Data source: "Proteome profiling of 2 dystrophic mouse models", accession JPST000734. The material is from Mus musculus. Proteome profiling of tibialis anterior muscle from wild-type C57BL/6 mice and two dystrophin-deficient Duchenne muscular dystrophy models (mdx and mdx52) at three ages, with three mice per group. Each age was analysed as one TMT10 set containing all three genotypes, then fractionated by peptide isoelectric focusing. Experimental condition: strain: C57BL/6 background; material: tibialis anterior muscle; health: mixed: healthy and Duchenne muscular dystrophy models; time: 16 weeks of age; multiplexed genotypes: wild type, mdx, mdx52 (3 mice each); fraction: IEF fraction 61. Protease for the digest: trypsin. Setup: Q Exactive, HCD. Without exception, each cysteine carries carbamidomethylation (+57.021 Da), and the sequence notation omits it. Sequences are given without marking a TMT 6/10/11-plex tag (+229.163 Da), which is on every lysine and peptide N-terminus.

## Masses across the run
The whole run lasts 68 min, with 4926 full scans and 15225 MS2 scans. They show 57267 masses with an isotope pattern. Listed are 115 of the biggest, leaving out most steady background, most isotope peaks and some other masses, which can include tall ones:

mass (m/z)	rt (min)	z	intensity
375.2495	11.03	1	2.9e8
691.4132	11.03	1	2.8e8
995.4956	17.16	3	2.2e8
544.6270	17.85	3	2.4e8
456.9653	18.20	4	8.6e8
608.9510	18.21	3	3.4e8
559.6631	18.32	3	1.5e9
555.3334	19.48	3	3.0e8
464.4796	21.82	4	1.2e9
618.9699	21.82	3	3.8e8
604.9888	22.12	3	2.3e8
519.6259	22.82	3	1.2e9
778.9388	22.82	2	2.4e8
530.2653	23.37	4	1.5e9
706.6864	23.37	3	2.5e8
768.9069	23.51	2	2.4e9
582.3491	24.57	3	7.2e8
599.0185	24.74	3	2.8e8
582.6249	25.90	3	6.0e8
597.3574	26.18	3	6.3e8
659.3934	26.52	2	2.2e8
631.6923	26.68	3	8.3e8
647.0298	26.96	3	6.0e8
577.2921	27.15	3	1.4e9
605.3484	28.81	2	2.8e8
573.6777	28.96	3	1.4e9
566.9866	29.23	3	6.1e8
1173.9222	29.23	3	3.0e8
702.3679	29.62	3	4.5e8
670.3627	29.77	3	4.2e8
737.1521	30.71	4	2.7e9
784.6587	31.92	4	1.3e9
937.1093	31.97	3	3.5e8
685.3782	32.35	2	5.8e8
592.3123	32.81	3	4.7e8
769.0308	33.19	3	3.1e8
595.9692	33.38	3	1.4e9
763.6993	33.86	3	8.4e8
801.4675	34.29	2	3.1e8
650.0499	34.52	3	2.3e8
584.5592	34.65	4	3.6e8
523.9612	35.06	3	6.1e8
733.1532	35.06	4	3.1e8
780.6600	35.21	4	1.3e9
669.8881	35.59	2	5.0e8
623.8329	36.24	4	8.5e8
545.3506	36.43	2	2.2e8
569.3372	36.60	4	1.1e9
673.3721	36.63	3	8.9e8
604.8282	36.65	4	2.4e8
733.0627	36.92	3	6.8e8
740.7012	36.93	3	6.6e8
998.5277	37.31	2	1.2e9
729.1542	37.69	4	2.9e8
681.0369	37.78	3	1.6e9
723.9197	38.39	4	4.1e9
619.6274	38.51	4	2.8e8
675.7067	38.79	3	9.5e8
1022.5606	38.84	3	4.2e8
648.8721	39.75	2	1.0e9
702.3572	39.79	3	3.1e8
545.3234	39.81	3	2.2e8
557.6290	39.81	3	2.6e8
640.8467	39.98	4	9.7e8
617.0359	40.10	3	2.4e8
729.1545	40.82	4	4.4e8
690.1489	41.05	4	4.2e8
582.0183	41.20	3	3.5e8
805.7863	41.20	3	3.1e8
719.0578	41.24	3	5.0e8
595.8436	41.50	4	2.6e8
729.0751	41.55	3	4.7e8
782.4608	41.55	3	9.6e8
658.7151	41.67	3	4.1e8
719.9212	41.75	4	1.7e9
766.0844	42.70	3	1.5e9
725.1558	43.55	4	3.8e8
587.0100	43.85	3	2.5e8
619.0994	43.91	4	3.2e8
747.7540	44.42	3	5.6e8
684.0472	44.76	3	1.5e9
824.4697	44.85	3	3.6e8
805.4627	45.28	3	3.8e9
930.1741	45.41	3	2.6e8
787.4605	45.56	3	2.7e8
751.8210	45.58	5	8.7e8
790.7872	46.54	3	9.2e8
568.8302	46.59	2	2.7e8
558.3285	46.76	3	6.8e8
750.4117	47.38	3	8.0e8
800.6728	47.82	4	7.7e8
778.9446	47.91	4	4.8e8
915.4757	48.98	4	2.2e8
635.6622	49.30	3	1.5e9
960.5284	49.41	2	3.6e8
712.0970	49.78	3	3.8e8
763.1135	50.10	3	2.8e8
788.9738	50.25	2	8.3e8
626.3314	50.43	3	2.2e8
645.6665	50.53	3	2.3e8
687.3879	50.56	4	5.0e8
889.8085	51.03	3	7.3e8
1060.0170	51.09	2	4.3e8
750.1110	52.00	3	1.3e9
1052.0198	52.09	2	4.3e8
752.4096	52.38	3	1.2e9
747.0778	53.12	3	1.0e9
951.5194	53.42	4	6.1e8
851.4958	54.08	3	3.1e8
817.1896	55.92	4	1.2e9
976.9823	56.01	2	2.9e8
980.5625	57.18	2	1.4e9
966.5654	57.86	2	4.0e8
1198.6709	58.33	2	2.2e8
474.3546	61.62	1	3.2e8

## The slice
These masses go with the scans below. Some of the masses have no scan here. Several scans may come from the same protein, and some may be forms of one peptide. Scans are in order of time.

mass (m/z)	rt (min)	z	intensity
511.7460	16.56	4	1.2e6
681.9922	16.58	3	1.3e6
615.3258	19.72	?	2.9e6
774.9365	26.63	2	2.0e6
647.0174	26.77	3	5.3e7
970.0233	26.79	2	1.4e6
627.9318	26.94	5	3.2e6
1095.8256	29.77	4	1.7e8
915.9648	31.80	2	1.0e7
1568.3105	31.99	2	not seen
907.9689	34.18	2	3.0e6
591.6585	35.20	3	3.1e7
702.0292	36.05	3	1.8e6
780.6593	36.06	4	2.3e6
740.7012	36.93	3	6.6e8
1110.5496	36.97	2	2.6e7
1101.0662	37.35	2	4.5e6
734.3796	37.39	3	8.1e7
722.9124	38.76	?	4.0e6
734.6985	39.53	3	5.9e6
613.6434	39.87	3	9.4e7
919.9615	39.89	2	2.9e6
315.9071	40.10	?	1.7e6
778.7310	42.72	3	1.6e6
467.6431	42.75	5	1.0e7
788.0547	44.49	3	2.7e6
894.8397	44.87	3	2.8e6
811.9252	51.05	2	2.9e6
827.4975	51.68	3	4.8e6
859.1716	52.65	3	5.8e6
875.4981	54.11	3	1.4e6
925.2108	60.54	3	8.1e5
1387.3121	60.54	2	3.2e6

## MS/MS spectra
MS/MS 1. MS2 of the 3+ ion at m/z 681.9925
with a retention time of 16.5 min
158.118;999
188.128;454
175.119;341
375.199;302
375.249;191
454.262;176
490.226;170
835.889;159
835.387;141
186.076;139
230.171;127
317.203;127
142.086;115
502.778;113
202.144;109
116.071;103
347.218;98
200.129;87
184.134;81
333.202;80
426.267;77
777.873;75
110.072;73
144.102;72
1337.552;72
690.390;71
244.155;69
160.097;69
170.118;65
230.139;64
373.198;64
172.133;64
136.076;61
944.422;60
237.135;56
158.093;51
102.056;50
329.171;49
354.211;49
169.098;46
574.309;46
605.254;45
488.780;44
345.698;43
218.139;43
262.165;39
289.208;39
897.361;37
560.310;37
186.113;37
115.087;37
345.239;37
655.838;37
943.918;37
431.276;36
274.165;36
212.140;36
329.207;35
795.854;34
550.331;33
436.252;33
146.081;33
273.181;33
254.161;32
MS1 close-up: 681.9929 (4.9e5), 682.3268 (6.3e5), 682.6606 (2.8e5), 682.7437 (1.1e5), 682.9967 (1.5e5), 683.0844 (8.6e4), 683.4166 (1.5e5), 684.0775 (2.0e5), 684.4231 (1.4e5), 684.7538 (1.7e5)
Suggested sequence: SHPRPAEE[Methyl]YEDDAER (85%)
From: Titin (Ttn, A2ASS6)
Annotation: y1 (175.12), y3 (375.20), y4 (490.23), y5 (605.25), y7 (897.36), y11 (1337.55), y13^2 (795.85), b1 (317.20), b2 (454.26), b4^2 (354.21), b7^2 (502.78), b8^2 (574.31), b9^2 (655.84), b11^2 (777.87), b12^2 (835.39), y1-NH3 (158.09), b2-H2O (436.25), b4-NH3 (690.39), b4-NH3^2 (345.70), a1 (289.21), a2 (426.27), imm E (102.06), imm H (110.07), imm Y (136.08), cleaved tag (230.17), b12^2 M+1 (835.89)

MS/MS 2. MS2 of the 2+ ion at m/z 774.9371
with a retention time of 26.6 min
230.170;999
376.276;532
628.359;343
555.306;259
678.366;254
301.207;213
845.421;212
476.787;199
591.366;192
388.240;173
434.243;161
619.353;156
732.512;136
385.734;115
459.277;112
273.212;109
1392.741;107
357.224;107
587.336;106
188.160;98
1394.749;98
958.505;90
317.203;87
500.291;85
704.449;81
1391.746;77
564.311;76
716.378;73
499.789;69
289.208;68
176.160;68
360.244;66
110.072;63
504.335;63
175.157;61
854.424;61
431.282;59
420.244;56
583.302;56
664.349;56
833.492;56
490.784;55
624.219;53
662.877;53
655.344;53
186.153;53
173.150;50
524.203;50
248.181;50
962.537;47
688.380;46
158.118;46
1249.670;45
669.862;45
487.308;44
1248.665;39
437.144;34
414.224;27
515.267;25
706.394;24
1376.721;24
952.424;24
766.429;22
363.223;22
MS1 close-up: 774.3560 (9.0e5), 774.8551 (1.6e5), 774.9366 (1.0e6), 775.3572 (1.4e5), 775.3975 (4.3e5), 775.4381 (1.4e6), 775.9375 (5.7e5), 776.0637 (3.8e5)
Suggested sequence: ASAQEEISQK (99%)
From: Titin (Ttn, A2ASS6)
Annotation: y1 (376.28), y2 (504.34), y3 (591.37), y4 (704.45), y5 (833.49), y6 (962.54), y9 (1248.67), b1 (301.21), b2 (388.24), b3 (459.28), b4 (587.34), b5 (716.38), b6 (845.42), b7 (958.51), y2-NH3 (487.31), a1 (273.21), a2 (360.24), a3 (431.28), a5 (688.38), precursor-NH3^2 (766.43), cleaved tag (230.17), y9 M+1 (1249.67)

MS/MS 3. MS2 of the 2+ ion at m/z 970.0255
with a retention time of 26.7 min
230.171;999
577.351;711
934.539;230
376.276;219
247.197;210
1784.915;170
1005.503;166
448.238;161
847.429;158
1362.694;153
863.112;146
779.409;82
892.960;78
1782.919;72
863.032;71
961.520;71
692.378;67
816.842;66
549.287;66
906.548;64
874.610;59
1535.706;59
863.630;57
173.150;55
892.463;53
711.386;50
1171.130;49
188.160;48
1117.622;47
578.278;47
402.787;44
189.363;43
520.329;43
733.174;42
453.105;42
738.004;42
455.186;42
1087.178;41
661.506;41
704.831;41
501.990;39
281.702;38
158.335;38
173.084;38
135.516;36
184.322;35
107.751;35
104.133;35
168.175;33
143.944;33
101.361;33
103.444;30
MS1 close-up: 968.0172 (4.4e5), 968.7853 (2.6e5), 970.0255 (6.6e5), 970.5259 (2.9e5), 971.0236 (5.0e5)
Suggested sequence: W[Dioxidation]EKPESDGGSK (90%)
From: Titin (Ttn, A2ASS6)
Annotation: y1 (376.28), y3 (520.33), y4 (577.35), y5 (692.38), y6 (779.41), y8 (1005.50), b1 (448.24), b3 (934.54), b7 (1362.69), a2 (549.29), a3 (906.55), cleaved tag (230.17)

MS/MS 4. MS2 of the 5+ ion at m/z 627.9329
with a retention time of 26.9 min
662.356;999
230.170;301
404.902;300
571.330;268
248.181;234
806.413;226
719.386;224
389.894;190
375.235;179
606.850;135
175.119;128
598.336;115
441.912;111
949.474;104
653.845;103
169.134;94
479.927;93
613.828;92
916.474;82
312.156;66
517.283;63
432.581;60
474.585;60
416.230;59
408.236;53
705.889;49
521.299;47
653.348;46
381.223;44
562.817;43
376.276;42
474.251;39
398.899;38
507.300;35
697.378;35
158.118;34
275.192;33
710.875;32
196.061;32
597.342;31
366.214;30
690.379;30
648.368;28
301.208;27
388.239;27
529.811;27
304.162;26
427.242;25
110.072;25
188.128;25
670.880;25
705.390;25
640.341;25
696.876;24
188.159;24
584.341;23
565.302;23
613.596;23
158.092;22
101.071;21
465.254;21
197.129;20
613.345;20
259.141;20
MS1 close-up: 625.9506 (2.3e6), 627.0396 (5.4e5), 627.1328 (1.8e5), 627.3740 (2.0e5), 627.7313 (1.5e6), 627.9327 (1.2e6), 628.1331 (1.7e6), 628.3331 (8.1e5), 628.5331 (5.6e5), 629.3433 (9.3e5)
Suggested sequence: ASEASRPIM[Oxidation]AQNPVDPPGRPEVTDVTR (90%)
From: Titin (Ttn, A2ASS6)
Annotation: y1 (175.12), y3 (375.24), y6 (690.38), y8 (916.47), y10^2 (565.30), y11^2 (613.83), y12^2 (662.36), b1 (301.21), b2 (388.24), b3 (517.28), b6^2 (416.23), b8^2 (521.30), y1-NH3 (158.09), y2-NH3 (259.14), y12-H2O^2 (653.35), y12-NH3^2 (653.85), internal-PVD (312.16), internal-PPGR (408.24), imm Q (101.07), cleaved tag (230.17)

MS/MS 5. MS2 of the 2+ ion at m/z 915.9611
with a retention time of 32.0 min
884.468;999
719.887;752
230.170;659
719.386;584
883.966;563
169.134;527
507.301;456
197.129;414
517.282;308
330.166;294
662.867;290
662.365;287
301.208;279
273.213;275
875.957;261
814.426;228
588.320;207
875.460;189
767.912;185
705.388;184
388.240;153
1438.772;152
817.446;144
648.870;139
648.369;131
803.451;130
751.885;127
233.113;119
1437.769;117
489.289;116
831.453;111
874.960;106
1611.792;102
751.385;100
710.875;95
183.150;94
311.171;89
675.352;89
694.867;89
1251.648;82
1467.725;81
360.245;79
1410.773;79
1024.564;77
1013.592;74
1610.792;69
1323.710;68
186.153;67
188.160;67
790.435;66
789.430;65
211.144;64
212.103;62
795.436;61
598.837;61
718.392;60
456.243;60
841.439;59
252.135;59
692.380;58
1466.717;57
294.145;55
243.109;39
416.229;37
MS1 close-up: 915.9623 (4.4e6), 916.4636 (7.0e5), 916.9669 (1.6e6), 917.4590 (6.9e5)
Compared with scan 4, this peptide measures about 1304.72 Da lighter. The peaks in common include that scan's b1, b2 and b3.
Suggested sequence: ASEASRPIM[Oxidation]AQNPVD (90%)
From: Titin (Ttn, A2ASS6)
Annotation: y2 (233.11), y3 (330.17), b1 (301.21), b2 (388.24), b3 (517.28), b4 (588.32), b5 (675.35), b6 (831.45), b12^2 (751.39), y14-CH4SO (1466.72), b6-NH3 (814.43), b7-NH3^2 (456.24), b8-NH3 (1024.56), b12-CH4SO (1437.77), a1 (273.21), a2 (360.25), a3 (489.29), precursor-CH4SO^2 (883.97), internal-NPV (311.17), cleaved tag (230.17), b12^2 M+1 (751.89), precursor-CH4SO^2 M+1 (884.47), b12-CH4SO M+1 (1438.77), y14-CH4SO M+1 (1467.73)

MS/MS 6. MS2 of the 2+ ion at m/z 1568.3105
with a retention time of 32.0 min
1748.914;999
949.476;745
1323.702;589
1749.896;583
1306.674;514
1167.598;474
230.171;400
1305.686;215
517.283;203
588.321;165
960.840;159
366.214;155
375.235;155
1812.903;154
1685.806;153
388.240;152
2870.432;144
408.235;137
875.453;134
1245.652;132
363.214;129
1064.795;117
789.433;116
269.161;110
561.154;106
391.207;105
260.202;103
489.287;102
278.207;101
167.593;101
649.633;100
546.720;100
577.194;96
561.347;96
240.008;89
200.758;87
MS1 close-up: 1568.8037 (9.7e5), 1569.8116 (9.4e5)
Suggested sequence: ASEASRPIM[Oxidation]AQNPVDPPGRPEVTDVTR (50%); or ASEASRP[Oxidation]IMAQNPVDPPGRPEVTDVTR (5%)
These differ only in where the modification sits.
From: Titin (Ttn, A2ASS6), if the peptide is right
Annotation, taking the likeliest candidate: y3 (375.24), y12 (1323.70), b2 (388.24), b3 (517.28), b4 (588.32), b15 (1812.90), y12-H2O (1305.69), y12-NH3 (1306.67), b15-CH4SO (1748.91), a3 (489.29), internal-PPGR (408.24), cleaved tag (230.17)

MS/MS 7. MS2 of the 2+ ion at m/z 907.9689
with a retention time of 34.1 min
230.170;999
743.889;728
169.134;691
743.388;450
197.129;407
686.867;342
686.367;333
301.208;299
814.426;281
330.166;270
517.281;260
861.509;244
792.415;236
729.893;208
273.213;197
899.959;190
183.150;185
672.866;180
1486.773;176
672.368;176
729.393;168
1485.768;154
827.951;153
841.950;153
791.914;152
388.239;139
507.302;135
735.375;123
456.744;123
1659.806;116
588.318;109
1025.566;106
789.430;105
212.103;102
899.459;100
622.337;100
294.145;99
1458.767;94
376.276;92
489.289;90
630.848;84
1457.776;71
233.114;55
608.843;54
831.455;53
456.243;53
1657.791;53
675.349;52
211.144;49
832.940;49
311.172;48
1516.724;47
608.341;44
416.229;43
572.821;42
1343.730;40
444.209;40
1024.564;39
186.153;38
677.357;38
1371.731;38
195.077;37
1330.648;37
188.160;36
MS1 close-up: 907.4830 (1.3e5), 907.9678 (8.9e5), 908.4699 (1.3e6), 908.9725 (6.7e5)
Against scan 5, the neutral mass is about 15.98 Da lighter. Recurring here: scan 5's b1, b2, b3, b4, b5, b6, y2 and y3. Shifted by that mass, divided by the ion's charge: scan 5's b12^2 to 743.39.
Suggested sequence: ASEASRPIMAQNPVD (99%)
From: Titin (Ttn, A2ASS6)
Annotation: y2 (233.11), y3 (330.17), y4 (444.21), b1 (301.21), b2 (388.24), b3 (517.28), b4 (588.32), b5 (675.35), b6 (831.46), b10^2 (622.34), b11 (1371.73), b11^2 (686.37), b12 (1485.77), b12^2 (743.39), b13^2 (791.91), b6-NH3 (814.43), b7-NH3^2 (456.24), b8-NH3 (1024.56), b11-H2O^2 (677.36), b14-NH3^2 (832.94), a1 (273.21), a3 (489.29), a11 (1343.73), a12 (1457.78), precursor-NH3^2 (899.46), internal-NPV (311.17), cleaved tag (230.17), b11^2 M+1 (686.87), b12^2 M+1 (743.89), b13^2 M+1 (792.42), precursor-NH3^2 M+1 (899.96), a12 M+1 (1458.77), b12 M+1 (1486.77)

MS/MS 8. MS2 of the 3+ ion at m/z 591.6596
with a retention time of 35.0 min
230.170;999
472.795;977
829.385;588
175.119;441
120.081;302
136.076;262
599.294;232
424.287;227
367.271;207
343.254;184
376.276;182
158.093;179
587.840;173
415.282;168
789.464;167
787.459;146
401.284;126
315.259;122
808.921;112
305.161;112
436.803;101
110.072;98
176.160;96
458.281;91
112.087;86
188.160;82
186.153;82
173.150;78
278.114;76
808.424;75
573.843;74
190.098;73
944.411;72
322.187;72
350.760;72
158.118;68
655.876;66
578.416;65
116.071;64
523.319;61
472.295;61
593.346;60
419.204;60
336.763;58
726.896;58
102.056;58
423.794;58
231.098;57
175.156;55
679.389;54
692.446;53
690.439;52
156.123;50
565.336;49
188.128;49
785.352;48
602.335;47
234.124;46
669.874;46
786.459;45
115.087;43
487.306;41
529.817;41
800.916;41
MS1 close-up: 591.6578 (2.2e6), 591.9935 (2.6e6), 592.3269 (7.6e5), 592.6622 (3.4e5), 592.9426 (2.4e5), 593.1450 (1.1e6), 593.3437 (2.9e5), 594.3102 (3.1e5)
Suggested sequence: LKEN[Deamidated]TEYNFR (99%)
From: Titin (Ttn, A2ASS6)
Annotation: y1 (175.12), y2 (322.19), y4 (599.29), y6 (829.39), y7 (944.41), b1 (343.25), b2^2 (350.76), b3^2 (415.28), b4^2 (472.80), b5^2 (523.32), b6^2 (587.84), y1-NH3 (158.09), y2-NH3 (305.16), y3-NH3 (419.20), a1 (315.26), internal-TE (231.10), internal-YN (278.11), internal-KE (487.31), internal-KEN[Deamidated] (602.34), imm E (102.06), imm R-NH3 (112.09), imm F (120.08), imm Y (136.08), cleaved tag (230.17)

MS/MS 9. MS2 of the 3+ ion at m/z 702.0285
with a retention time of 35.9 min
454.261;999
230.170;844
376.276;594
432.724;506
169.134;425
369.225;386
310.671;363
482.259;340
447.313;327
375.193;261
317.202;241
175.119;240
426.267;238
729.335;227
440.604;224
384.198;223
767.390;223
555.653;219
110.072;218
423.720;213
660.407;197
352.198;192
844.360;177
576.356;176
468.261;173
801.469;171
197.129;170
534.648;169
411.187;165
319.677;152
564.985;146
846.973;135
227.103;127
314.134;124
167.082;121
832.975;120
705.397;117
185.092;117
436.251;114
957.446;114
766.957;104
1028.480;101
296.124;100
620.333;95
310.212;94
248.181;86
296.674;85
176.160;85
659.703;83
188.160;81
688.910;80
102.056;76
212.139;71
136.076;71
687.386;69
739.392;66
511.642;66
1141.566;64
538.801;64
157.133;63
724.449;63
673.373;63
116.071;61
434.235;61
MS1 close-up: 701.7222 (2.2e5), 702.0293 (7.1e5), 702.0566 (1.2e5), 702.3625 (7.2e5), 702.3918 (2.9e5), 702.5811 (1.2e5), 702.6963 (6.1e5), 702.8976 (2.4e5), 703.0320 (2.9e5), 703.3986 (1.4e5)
Suggested sequence: SHPSEPVLAIDACEPPR (99%)
From: Titin (Ttn, A2ASS6)
Annotation: y1 (175.12), y3 (369.23), y6 (729.34), y7 (844.36), y8 (957.45), y9 (1028.48), y10 (1141.57), b1 (317.20), b2 (454.26), b4^2 (319.68), b5 (767.39), b5^2 (384.20), b6^2 (432.72), b7^2 (482.26), b8^2 (538.80), y3-NH3 (352.20), b2-H2O (436.25), b4-H2O (620.33), b4-H2O^2 (310.67), b5-H2O^2 (375.19), b6-H2O^2 (423.72), a2 (426.27), a5 (739.39), internal-PS-H2O (167.08), internal-PV-CO (169.13), internal-PS (185.09), internal-PV (197.13), internal-EP (227.10), internal-PSE-H2O (296.12), internal-PVL (310.21), internal-PSE (314.13), internal-PSEP (411.19), imm E (102.06), imm H (110.07), cleaved tag (230.17)

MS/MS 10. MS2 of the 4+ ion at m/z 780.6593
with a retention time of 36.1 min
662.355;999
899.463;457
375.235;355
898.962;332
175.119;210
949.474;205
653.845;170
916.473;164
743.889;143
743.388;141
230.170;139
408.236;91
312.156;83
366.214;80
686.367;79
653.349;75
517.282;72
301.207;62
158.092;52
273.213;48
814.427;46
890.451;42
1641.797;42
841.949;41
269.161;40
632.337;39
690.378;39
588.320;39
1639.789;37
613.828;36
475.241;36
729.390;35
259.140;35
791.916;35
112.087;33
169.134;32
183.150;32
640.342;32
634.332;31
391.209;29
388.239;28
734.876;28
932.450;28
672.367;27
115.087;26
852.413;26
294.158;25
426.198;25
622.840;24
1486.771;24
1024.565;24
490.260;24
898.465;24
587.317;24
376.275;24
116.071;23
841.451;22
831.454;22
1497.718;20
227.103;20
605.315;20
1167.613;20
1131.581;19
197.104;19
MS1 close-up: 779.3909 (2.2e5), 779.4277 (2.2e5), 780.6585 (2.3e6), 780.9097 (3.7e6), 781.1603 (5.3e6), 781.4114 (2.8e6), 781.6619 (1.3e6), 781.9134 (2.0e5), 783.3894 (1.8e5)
Relative to scan 4, the neutral mass is about 16.02 Da lighter. Recurring here: that scan's b2, b3, y1, y3, y6, y8, y11^2 and y12^2.
Suggested sequence: ASEASRPIMAQNPVDPPGRPEVTDVTR (99%)
From: Titin (Ttn, A2ASS6)
Annotation: y1 (175.12), y3 (375.24), y4 (490.26), y6 (690.38), y8 (916.47), y11^2 (613.83), y12^2 (662.36), b1 (301.21), b2 (388.24), b3 (517.28), b4 (588.32), b6 (831.45), b11^2 (686.37), b12^2 (743.39), b13^2 (791.92), b14^2 (841.45), b15^2 (898.96), y1-NH3 (158.09), y2-NH3 (259.14), y6-H2O (672.37), y8-H2O (898.47), y11-NH3^2 (605.32), y12-H2O^2 (653.35), y12-NH3^2 (653.85), b6-NH3 (814.43), b8-NH3 (1024.57), b12-NH3^2 (734.88), b15-NH3^2 (890.45), a1 (273.21), internal-PE (227.10), internal-PVD (312.16), internal-PPGR (408.24), internal-NPVD (426.20), internal-PPGRPE (634.33), imm R-NH3 (112.09), cleaved tag (230.17), b12^2 M+1 (743.89), b14^2 M+1 (841.95), b15^2 M+1 (899.46)

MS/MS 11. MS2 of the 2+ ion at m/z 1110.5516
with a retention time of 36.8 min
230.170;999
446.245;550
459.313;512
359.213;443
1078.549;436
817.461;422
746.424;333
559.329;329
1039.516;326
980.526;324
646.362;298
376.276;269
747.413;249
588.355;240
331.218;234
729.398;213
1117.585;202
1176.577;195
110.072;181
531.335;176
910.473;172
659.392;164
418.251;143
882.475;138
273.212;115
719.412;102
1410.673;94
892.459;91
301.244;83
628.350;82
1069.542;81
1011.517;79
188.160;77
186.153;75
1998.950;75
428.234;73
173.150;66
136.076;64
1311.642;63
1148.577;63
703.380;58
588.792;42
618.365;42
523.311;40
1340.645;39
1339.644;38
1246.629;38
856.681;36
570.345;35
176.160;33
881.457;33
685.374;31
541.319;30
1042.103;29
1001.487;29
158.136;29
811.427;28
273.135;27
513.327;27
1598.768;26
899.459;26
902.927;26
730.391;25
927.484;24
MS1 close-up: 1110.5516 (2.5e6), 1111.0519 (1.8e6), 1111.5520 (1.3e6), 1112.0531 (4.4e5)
Suggested sequence: ESLSTYEHYASAEM[Oxidation]K (99%)
From: Titin (Ttn, A2ASS6)
Annotation: y1 (376.28), y2 (523.31), y6 (881.46), b1 (359.21), b2 (446.25), b3 (559.33), b4 (646.36), b5 (747.41), b6 (910.47), b7 (1039.52), b8 (1176.58), b8^2 (588.79), b9 (1339.64), b10 (1410.67), y2-CH4SO (459.31), y3-CH4SO (588.36), y4-CH4SO (659.39), y5-CH4SO (746.42), y6-CH4SO (817.46), y7-CH4SO (980.53), y8-CH4SO (1117.59), y9-CH4SO (1246.63), b2-H2O (428.23), b3-H2O (541.32), b4-H2O (628.35), b5-H2O (729.40), b6-H2O (892.46), a1 (331.22), a2 (418.25), a3 (531.34), a4 (618.37), a5 (719.41), a6 (882.48), a7 (1011.52), a8 (1148.58), a9 (1311.64), precursor-CH4SO^2 (1078.55), imm H (110.07), imm Y (136.08), cleaved tag (230.17), b9 M+1 (1340.65)

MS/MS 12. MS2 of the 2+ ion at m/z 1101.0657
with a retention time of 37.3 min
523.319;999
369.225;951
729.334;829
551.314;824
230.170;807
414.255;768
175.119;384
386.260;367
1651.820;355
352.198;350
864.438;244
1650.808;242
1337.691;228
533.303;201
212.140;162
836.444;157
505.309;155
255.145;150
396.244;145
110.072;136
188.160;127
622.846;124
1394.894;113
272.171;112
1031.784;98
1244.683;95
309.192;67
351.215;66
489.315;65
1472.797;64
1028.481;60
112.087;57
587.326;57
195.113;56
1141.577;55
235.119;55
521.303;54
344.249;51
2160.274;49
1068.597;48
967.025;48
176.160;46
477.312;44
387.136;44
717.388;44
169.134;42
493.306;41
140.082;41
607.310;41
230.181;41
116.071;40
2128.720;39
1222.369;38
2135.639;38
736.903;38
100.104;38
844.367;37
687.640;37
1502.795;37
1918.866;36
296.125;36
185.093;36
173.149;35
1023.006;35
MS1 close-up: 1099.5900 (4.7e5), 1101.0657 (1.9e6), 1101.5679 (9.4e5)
Against scan 9, this peptide measures about 97.05 Da heavier. The peaks in common include scan 9's y1, y3, y6, y7, y9 and y10. Shifted by that mass, divided by the ion's charge: that scan's b1 to 414.26 (b2 here), b2 to 551.31 (b3 here), b5 to 864.44 (b6 here), b8^2 to 587.33 (b9^2 here).
Suggested sequence: PSHPSEPVLAIDACEPPR (99%)
From: Titin (Ttn, A2ASS6)
Annotation: y1 (175.12), y2 (272.17), y3 (369.23), y6 (729.33), y7 (844.37), y9 (1028.48), y10 (1141.58), y12 (1337.69), y15 (1650.81), b2 (414.26), b3 (551.31), b6 (864.44), b9^2 (587.33), b10 (1244.68), b10^2 (622.85), b12 (1472.80), b12^2 (736.90), y2-NH3 (255.15), y3-H2O (351.22), y3-NH3 (352.20), b2-H2O (396.24), b3-H2O (533.30), b5-H2O (717.39), a2 (386.26), a3 (523.32), a6 (836.44), internal-PS (185.09), internal-PP (195.11), internal-HP (235.12), internal-CEP (387.14), imm H (110.07), imm R-NH3 (112.09), cleaved tag (230.17), y15 M+1 (1651.82)

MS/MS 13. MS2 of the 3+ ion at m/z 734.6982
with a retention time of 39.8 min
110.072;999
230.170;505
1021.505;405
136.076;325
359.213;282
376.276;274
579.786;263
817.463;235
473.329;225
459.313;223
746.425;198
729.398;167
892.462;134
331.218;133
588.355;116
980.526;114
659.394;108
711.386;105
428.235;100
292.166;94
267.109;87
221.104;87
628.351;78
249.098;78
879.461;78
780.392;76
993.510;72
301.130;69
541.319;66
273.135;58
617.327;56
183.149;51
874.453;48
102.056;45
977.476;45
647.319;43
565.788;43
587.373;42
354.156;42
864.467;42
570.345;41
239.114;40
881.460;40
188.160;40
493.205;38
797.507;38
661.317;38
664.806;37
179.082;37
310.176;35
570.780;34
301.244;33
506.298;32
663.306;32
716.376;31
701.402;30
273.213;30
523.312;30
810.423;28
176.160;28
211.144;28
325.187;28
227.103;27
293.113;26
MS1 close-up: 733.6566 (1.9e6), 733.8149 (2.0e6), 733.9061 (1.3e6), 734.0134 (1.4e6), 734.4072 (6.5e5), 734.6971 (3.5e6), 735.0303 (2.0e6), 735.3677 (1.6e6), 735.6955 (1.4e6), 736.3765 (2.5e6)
Relative to scan 11, this peptide measures about 18.02 Da lighter. Shared peaks include that scan's b1, y1, y2 and y6. Shifted by that mass: that scan's b2 to 428.24, b3 to 541.32, b4 to 628.35, b5 to 729.40, b6 to 892.46.
Suggested sequence: ES[Dehydrated]LSTYEHYASAEM[Oxidation]K (65%); or ESLS[Dehydrated]TYEHYASAEM[Oxidation]K (10%); or ESLST[Dehydrated]YEHYASAEM[Oxidation]K (10%)
These differ only in where the modification sits.
From: Titin (Ttn, A2ASS6)
Annotation, taking the likeliest candidate: y1 (376.28), y2 (523.31), y5 (810.42), y6 (881.46), b1 (359.21), b2 (428.24), b3 (541.32), b4 (628.35), b5 (729.40), b6 (892.46), b7 (1021.51), b8^2 (579.79), b9^2 (661.32), y2-CH4SO (459.31), y3-CH4SO (588.36), y4-CH4SO (659.39), y5-CH4SO (746.43), y6-CH4SO (817.46), y7-CH4SO (980.53), b5-H2O (711.39), b6-H2O (874.45), b8-H2O^2 (570.78), a1 (331.22), a5 (701.40), a6 (864.47), a7 (993.51), internal-EH-CO (239.11), internal-EH-H2O (249.10), internal-EH (267.11), internal-HY-CO (273.14), internal-YE (293.11), internal-HY (301.13), imm E (102.06), imm H (110.07), imm Y (136.08), cleaved tag (230.17)

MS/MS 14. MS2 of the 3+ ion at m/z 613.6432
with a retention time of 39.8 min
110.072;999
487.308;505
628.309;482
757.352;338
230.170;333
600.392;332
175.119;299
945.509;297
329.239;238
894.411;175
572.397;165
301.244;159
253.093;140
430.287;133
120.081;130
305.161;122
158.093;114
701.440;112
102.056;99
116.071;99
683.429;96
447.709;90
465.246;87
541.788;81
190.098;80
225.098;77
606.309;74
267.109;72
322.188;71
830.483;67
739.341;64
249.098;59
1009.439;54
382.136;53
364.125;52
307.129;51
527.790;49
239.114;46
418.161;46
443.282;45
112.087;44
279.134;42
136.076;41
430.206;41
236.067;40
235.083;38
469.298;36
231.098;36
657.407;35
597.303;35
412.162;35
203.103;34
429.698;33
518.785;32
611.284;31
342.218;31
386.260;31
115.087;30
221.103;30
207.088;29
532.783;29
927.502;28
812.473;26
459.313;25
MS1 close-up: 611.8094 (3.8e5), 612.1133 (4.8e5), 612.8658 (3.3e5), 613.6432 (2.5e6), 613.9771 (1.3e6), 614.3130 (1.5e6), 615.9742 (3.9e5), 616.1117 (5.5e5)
Suggested sequence: VTGLTEDHEYE[Methyl]FR (90%)
From: Titin (Ttn, A2ASS6)
Annotation: y1 (175.12), y2 (322.19), y3 (465.25), y4 (628.31), y5 (757.35), y6 (894.41), y6^2 (447.71), y7 (1009.44), b1 (329.24), b2 (430.29), b3 (487.31), b4 (600.39), b5 (701.44), b6 (830.48), b7 (945.51), b8^2 (541.79), b9^2 (606.31), y1-NH3 (158.09), y2-NH3 (305.16), y4-NH3 (611.28), y5-H2O (739.34), b3-H2O (469.30), b5-H2O (683.43), b6-H2O (812.47), b7-H2O (927.50), b8-H2O^2 (532.78), b9-H2O^2 (597.30), a1 (301.24), a3 (459.31), a4 (572.40), internal-TE-CO (203.10), internal-DH-CO (225.10), internal-TE (231.10), internal-HE-CO (239.11), internal-HE-H2O (249.10), internal-DH (253.09), internal-HE (267.11), internal-YE[Methyl]-CO (279.13), internal-YE[Methyl] (307.13), internal-EDH-H2O (364.13), internal-EDH (382.14), imm E (102.06), imm H (110.07), imm R-NH3 (112.09), imm F (120.08), imm Y (136.08), cleaved tag (230.17)

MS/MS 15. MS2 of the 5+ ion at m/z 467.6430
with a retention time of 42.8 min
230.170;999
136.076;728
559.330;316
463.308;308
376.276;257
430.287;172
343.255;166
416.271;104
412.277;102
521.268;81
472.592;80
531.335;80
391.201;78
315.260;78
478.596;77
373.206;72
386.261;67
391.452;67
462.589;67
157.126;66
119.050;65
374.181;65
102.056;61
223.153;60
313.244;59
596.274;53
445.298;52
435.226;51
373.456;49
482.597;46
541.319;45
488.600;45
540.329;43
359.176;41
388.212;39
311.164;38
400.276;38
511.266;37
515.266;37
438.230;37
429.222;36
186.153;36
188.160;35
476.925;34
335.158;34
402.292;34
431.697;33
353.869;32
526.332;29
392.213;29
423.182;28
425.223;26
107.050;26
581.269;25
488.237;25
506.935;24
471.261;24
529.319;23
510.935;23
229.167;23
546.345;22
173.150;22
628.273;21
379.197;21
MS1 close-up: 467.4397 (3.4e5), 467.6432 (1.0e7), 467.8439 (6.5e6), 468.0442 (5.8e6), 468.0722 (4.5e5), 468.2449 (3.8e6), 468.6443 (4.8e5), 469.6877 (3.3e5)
Suggested sequence: LSEYKSELDYM[Oxidation]SK with a calcium ion in place of two protons (+37.947 Da) (unlocalised) (90%)
From: Titin (Ttn, A2ASS6)
Annotation: y1 (376.28), y2 (463.31), y8^2 (628.27), b1 (343.26), b2 (430.29), b3 (559.33), b5^2 (540.33), y2-H2O (445.30), y2-H2O^2 (223.15), y3-CH4SO (546.35), y8-CH4SO^2 (596.27), b2-H2O (412.28), b3-H2O (541.32), a1 (315.26), a2 (402.29), a3 (531.34), imm E (102.06), imm Y (136.08), cleaved tag (230.17)

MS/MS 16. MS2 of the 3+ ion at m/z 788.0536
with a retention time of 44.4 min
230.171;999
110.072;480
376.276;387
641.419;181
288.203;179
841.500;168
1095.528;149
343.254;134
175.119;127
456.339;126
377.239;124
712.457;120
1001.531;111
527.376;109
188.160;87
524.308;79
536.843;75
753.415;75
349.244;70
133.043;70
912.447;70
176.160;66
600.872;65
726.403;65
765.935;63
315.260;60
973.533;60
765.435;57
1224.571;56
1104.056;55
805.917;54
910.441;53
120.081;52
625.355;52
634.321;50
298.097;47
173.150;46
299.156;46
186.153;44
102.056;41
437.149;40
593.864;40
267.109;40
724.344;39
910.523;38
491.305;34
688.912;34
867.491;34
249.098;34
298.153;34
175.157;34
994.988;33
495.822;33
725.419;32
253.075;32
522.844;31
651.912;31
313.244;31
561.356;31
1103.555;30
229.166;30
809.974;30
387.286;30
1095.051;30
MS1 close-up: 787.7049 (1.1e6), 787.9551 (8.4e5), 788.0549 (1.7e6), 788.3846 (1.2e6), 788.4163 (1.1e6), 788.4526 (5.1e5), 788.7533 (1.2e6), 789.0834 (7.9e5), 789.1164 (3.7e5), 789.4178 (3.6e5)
Suggested sequence: LLANAECHEGQSVCFEIR (99%)
From: Titin (Ttn, A2ASS6)
Annotation: y1 (175.12), y2 (288.20), y5 (724.34), y7 (910.44), y9 (1095.53), y10 (1224.57), b1 (343.25), b2 (456.34), b3 (527.38), b4 (641.42), b5 (712.46), b6 (841.50), b7 (1001.53), b9^2 (634.32), a1 (315.26), a7 (973.53), internal-CFE (437.15), imm E (102.06), imm H (110.07), imm F (120.08), imm C(cam) (133.04), cleaved tag (230.17)

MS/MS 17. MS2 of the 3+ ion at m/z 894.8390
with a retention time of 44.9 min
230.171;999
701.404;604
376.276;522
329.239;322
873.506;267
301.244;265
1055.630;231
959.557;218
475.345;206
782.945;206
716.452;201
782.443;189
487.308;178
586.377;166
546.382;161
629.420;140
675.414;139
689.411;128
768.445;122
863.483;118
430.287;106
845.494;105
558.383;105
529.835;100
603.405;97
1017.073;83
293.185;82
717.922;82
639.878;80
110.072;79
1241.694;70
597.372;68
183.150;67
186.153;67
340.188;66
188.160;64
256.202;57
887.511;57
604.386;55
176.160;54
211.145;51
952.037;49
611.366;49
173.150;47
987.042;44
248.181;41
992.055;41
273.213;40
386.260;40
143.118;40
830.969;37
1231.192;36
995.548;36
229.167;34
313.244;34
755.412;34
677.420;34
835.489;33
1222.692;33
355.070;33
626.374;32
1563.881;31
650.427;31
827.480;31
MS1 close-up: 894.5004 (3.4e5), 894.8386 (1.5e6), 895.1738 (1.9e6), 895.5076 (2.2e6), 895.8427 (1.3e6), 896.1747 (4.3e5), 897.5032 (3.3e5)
Suggested sequence: VTGVN[Deamidated]KYGVGEPLESM[Oxidation]AVK (99%)
From: Titin (Ttn, A2ASS6)
Annotation: y1 (376.28), y2 (475.35), y3 (546.38), b1 (329.24), b2 (430.29), b3 (487.31), b4 (586.38), b5 (701.40), b6^2 (529.84), b7^2 (611.37), b8^2 (639.88), b9^2 (689.41), b10^2 (717.92), b11 (1563.88), b11^2 (782.44), b12^2 (830.97), b13^2 (887.51), b14^2 (952.04), b15^2 (995.55), y4-CH4SO (629.42), y5-CH4SO (716.45), y6-CH4SO (845.49), y8-CH4SO (1055.63), y10-CH4SO (1241.69), b15-NH3^2 (987.04), a1 (301.24), a4 (558.38), precursor-CH4SO^3 (873.51), internal-PL-CO (183.15), internal-PL (211.15), internal-EPL (340.19), internal-KYGV (677.42), cleaved tag (230.17), b11^2 M+1 (782.95)

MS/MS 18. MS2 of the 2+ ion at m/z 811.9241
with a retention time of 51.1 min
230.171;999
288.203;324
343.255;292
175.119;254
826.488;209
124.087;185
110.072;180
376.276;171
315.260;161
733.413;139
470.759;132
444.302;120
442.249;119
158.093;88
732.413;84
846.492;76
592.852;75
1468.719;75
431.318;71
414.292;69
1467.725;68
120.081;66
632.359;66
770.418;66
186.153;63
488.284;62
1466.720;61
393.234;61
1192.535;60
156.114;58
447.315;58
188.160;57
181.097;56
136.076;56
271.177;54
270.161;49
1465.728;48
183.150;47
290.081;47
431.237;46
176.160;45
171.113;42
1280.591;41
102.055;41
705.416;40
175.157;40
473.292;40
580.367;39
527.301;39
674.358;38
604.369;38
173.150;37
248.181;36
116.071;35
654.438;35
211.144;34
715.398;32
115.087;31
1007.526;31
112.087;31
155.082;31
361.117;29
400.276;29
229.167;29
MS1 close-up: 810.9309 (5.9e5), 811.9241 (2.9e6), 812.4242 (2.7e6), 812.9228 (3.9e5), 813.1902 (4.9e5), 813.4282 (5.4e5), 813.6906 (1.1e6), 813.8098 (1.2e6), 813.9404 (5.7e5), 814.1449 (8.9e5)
Suggested sequence: LAW[Dioxidation]TICEAELR (90%)
From: Titin (Ttn, A2ASS6)
Annotation: y1 (175.12), y2 (288.20), y4 (488.28), y10 (1280.59), b1 (343.26), b2 (414.29), b3 (632.36), b4 (733.41), b5 (846.49), y1-NH3 (158.09), y2-NH3 (271.18), y9-NH3 (1192.54), b4-H2O (715.40), a1 (315.26), a3 (604.37), a4 (705.42), internal-CEA (361.12), imm E (102.06), imm R-NH3 (112.09), cleaved tag (230.17)

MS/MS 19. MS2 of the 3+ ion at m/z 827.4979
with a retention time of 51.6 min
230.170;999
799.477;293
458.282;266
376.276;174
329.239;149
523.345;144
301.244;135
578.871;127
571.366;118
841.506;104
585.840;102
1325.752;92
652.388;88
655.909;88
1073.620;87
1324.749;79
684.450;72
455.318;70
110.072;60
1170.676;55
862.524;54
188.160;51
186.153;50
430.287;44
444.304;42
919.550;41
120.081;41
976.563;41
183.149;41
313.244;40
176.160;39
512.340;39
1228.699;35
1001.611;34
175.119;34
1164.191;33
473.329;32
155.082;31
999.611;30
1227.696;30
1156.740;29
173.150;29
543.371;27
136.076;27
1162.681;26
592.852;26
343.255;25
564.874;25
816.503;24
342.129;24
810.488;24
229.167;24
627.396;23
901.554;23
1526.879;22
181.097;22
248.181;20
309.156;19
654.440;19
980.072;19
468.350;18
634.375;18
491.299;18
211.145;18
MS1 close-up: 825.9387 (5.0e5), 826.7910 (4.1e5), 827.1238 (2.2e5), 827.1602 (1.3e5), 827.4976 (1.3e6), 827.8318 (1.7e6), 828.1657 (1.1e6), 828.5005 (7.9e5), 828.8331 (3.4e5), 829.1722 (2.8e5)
Suggested sequence: VQ[Deamidated]ILDKPGPPGGPIEFK (99%)
From: Titin (Ttn, A2ASS6)
Annotation: y1 (376.28), y2 (523.35), y3 (652.39), y5 (862.52), y6 (919.55), y7 (976.56), y8 (1073.62), y9 (1170.68), y9^2 (585.84), y10 (1227.70), y11 (1324.75), y12^2 (841.51), b1 (329.24), b2 (458.28), b3 (571.37), b4 (684.45), b5 (799.48), b6 (1156.74), b6^2 (578.87), b7^2 (627.40), b8^2 (655.91), y3-H2O (634.38), a1 (301.24), a2 (430.29), a3 (543.37), internal-PG (155.08), internal-PI-CO (183.15), internal-PI (211.15), internal-GPPG (309.16), internal-KP (455.32), internal-KPG (512.34), imm F (120.08), cleaved tag (230.17), y10 M+1 (1228.70), y11 M+1 (1325.75)

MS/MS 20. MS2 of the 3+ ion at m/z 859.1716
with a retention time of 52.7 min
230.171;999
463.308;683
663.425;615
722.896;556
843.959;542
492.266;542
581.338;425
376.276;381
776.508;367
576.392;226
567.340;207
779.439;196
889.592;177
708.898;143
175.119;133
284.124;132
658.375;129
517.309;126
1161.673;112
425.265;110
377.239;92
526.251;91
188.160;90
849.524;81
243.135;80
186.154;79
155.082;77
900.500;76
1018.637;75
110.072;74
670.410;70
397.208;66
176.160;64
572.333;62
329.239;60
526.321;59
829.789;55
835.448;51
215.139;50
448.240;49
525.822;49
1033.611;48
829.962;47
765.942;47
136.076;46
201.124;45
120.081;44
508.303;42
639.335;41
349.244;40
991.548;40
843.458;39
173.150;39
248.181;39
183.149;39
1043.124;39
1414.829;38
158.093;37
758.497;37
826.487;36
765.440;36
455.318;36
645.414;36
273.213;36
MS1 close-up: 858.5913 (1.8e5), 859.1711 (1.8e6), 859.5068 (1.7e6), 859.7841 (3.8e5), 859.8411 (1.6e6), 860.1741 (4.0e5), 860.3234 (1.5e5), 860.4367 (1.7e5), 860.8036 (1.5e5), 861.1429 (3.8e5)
Suggested sequence: FDKPSQPGELEILSISK (99%)
From: Titin (Ttn, A2ASS6)
Annotation: y1 (376.28), y2 (463.31), y3 (576.39), y4 (663.43), y5 (776.51), y6 (889.59), y7 (1018.64), y11 (1414.83), b1 (377.24), b2 (492.27), b3 (849.52), b3^2 (425.27), b5 (1033.61), b5^2 (517.31), b6 (1161.67), b6^2 (581.34), b8^2 (658.38), b9^2 (722.90), b10^2 (779.44), b11^2 (843.96), b12^2 (900.50), y4-H2O (645.41), y5-H2O (758.50), b5-H2O^2 (508.30), b6-H2O^2 (572.33), b11-NH3^2 (835.45), b14-H2O^2 (991.55), a1 (349.24), internal-PG (155.08), internal-LS (201.12), internal-EL-CO (215.14), internal-EL (243.14), internal-PGE (284.12), internal-PGEL (397.21), internal-KP (455.32), internal-PGELE (526.25), internal-PGELEI (639.34), internal-KPSQ (670.41), imm F (120.08), cleaved tag (230.17)

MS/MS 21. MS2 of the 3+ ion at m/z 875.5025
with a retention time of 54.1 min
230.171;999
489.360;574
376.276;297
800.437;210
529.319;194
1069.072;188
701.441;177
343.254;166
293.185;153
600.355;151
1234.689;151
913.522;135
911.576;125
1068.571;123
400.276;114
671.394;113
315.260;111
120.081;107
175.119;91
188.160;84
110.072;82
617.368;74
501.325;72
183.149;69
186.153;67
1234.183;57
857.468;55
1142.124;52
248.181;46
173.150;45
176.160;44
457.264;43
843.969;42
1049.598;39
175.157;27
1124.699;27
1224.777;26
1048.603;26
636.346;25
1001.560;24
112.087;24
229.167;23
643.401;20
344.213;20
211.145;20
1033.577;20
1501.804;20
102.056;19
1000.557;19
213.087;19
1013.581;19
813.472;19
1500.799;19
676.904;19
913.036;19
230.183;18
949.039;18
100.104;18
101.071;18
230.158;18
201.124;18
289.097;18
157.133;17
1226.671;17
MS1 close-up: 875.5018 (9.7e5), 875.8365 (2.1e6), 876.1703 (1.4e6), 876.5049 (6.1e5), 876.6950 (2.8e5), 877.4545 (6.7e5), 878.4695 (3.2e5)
Suggested sequence: LGEAAQ[Deamidated]LSCQIVGRPLPDIK (99%)
From: Titin (Ttn, A2ASS6)
Annotation: y1 (376.28), y2 (489.36), y4 (701.44), y6 (911.58), y8 (1124.70), y14^2 (913.04), b1 (343.25), b2 (400.28), b3 (529.32), b4 (600.36), b5 (671.39), b6 (800.44), b7 (913.52), b8 (1000.56), b12 (1500.80), b14^2 (857.47), b18^2 (1068.57), a1 (315.26), a3 (501.33), a5 (643.40), internal-PL-CO (183.15), internal-LS (201.12), internal-PL (211.15), internal-PD (213.09), internal-CQ (289.10), imm Q (101.07), imm E (102.06), imm R-NH3 (112.09), cleaved tag (230.17), b8 M+1 (1001.56), b18^2 M+1 (1069.07), b12 M+1 (1501.80)

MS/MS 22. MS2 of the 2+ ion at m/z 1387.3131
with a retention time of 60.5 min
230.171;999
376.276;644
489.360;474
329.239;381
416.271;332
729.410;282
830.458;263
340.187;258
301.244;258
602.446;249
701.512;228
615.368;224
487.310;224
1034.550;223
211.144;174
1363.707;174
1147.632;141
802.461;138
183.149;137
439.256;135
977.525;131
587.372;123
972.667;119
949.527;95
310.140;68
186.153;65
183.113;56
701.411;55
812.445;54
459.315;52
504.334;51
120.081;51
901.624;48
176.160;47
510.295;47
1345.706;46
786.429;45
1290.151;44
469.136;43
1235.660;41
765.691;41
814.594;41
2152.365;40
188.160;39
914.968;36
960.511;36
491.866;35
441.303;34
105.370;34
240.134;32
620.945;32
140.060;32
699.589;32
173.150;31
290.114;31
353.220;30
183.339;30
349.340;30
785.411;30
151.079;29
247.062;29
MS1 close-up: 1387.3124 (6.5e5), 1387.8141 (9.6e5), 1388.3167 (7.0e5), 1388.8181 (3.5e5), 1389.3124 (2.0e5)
Suggested sequence: VSAQNTFGISEPLEVASIVIIK (99%)
From: Titin (Ttn, A2ASS6)
Annotation: y1 (376.28), y2 (489.36), y3 (602.45), y4 (701.51), y5 (814.59), y6 (901.62), y7 (972.67), b1 (329.24), b2 (416.27), b3 (487.31), b4 (615.37), b5 (729.41), b6 (830.46), b7 (977.53), b8 (1034.55), b9 (1147.63), b11 (1363.71), b6-H2O (812.45), b11-H2O (1345.71), a1 (301.24), a3 (459.32), a4 (587.37), a5 (701.41), a6 (802.46), a7 (949.53), internal-PL-CO (183.15), internal-PL (211.14), internal-EPL (340.19), internal-PLEV (439.26), internal-PLEVA (510.30), imm F (120.08), cleaved tag (230.17)

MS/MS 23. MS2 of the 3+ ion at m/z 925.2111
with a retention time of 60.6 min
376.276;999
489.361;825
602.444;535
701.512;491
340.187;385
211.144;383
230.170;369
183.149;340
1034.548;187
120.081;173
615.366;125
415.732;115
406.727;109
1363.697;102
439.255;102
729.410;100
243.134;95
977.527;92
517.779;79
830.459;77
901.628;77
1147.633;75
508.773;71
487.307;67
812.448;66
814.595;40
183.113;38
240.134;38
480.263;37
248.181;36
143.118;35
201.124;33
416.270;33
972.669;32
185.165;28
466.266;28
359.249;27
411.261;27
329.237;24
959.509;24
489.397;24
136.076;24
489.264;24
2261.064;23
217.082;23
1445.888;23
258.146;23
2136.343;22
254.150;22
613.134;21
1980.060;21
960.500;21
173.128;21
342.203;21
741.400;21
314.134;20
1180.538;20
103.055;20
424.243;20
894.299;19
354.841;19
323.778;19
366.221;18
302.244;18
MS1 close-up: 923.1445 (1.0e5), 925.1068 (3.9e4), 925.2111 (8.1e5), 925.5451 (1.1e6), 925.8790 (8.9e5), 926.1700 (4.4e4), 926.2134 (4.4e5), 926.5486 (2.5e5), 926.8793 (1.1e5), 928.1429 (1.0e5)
The same neutral mass as scan 22, in a different charge state and at about the same time. The peaks in common include scan 22's b11, y1, y2, y3, y4, y5, y6 and y7.
Suggested sequence: VSAQNTFGISEPLEVASIVIIK (99%)
From: Titin (Ttn, A2ASS6)
Annotation: y1 (376.28), y2 (489.36), y3 (602.44), y4 (701.51), y5 (814.60), y6 (901.63), y7 (972.67), b1 (329.24), b2 (416.27), b3 (487.31), b4 (615.37), b5 (729.41), b6 (830.46), b7 (977.53), b8 (1034.55), b9 (1147.63), b11 (1363.70), y1-NH3 (359.25), b6-H2O (812.45), b7-H2O (959.51), b7-NH3 (960.50), internal-IS-CO (173.13), internal-IS-H2O (183.11), internal-PL-CO (183.15), internal-IS (201.12), internal-PL (211.14), internal-SE (217.08), internal-GIS-H2O (240.13), internal-LE (243.13), internal-GIS (258.15), internal-SEP (314.13), internal-EPL (340.19), internal-LEV (342.20), internal-PLEV (439.26), imm F (120.08), cleaved tag (230.17)

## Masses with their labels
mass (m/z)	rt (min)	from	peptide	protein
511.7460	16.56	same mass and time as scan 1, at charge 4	SHPRPAEE[Methyl]YEDDAER	Ttn
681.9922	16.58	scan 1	SHPRPAEE[Methyl]YEDDAER	Ttn
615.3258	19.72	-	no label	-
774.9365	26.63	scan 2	ASAQEEISQK	Ttn
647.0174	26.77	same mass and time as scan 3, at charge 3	W[Dioxidation]EKPESDGGSK	Ttn
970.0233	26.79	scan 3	W[Dioxidation]EKPESDGGSK	Ttn
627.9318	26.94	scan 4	ASEASRPIM[Oxidation]AQNPVDPPGRPEVTDVTR	Ttn
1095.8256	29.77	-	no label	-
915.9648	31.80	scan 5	ASEASRPIM[Oxidation]AQNPVD	Ttn
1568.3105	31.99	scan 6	ASEASRPIM[Oxidation]AQNPVDPPGRPEVTDVTR (only a guess)	Ttn, if the peptide is right
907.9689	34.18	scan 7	ASEASRPIMAQNPVD	Ttn
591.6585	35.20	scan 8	LKEN[Deamidated]TEYNFR	Ttn
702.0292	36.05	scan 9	SHPSEPVLAIDACEPPR	Ttn
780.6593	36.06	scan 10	ASEASRPIMAQNPVDPPGRPEVTDVTR	Ttn
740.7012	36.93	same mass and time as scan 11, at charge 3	ESLSTYEHYASAEM[Oxidation]K	Ttn
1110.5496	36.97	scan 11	ESLSTYEHYASAEM[Oxidation]K	Ttn
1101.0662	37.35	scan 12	PSHPSEPVLAIDACEPPR	Ttn
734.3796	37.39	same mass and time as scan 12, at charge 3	PSHPSEPVLAIDACEPPR	Ttn
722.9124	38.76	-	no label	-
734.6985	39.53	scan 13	ES[Dehydrated]LSTYEHYASAEM[Oxidation]K (site uncertain)	Ttn
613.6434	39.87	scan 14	VTGLTEDHEYE[Methyl]FR	Ttn
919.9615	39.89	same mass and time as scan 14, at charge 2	VTGLTEDHEYE[Methyl]FR	Ttn
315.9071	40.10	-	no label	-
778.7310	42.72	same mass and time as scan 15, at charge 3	LSEYKSELDYM[Oxidation]SK, carrying a calcium ion in place of two protons (+37.947 Da) at an undetermined site	Ttn
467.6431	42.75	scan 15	LSEYKSELDYM[Oxidation]SK + a calcium ion in place of two protons (+37.947 Da) (site open)	Ttn
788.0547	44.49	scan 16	LLANAECHEGQSVCFEIR	Ttn
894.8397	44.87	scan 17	VTGVN[Deamidated]KYGVGEPLESM[Oxidation]AVK	Ttn
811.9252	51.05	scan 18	LAW[Dioxidation]TICEAELR	Ttn
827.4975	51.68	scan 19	VQ[Deamidated]ILDKPGPPGGPIEFK	Ttn
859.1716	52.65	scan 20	FDKPSQPGELEILSISK	Ttn
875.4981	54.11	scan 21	LGEAAQ[Deamidated]LSCQIVGRPLPDIK	Ttn
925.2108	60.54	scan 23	VSAQNTFGISEPLEVASIVIIK	Ttn
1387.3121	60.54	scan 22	VSAQNTFGISEPLEVASIVIIK	Ttn

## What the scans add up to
- Scans 1, 2, 3, 4, 5, 7, 8, 9, 10, 11, 12, 13, 14, 15, 16, 17, 18, 19, 20, 21, 22 and 23: 18 peptides of Titin (Ttn, A2ASS6). These scans cover residues 25669-25681, 26857-26866, 27105-27115, 27717-27727, 27746-27764, 28544-28561, 28749-28765, 30715-30741, 32217-32233, 32335-32354, 32587-32608, 33588-33605, 34004-34016, 34081-34095, 34312-34326 and 34755-34764 of its 35213 residues. Scan 6 may belong here too.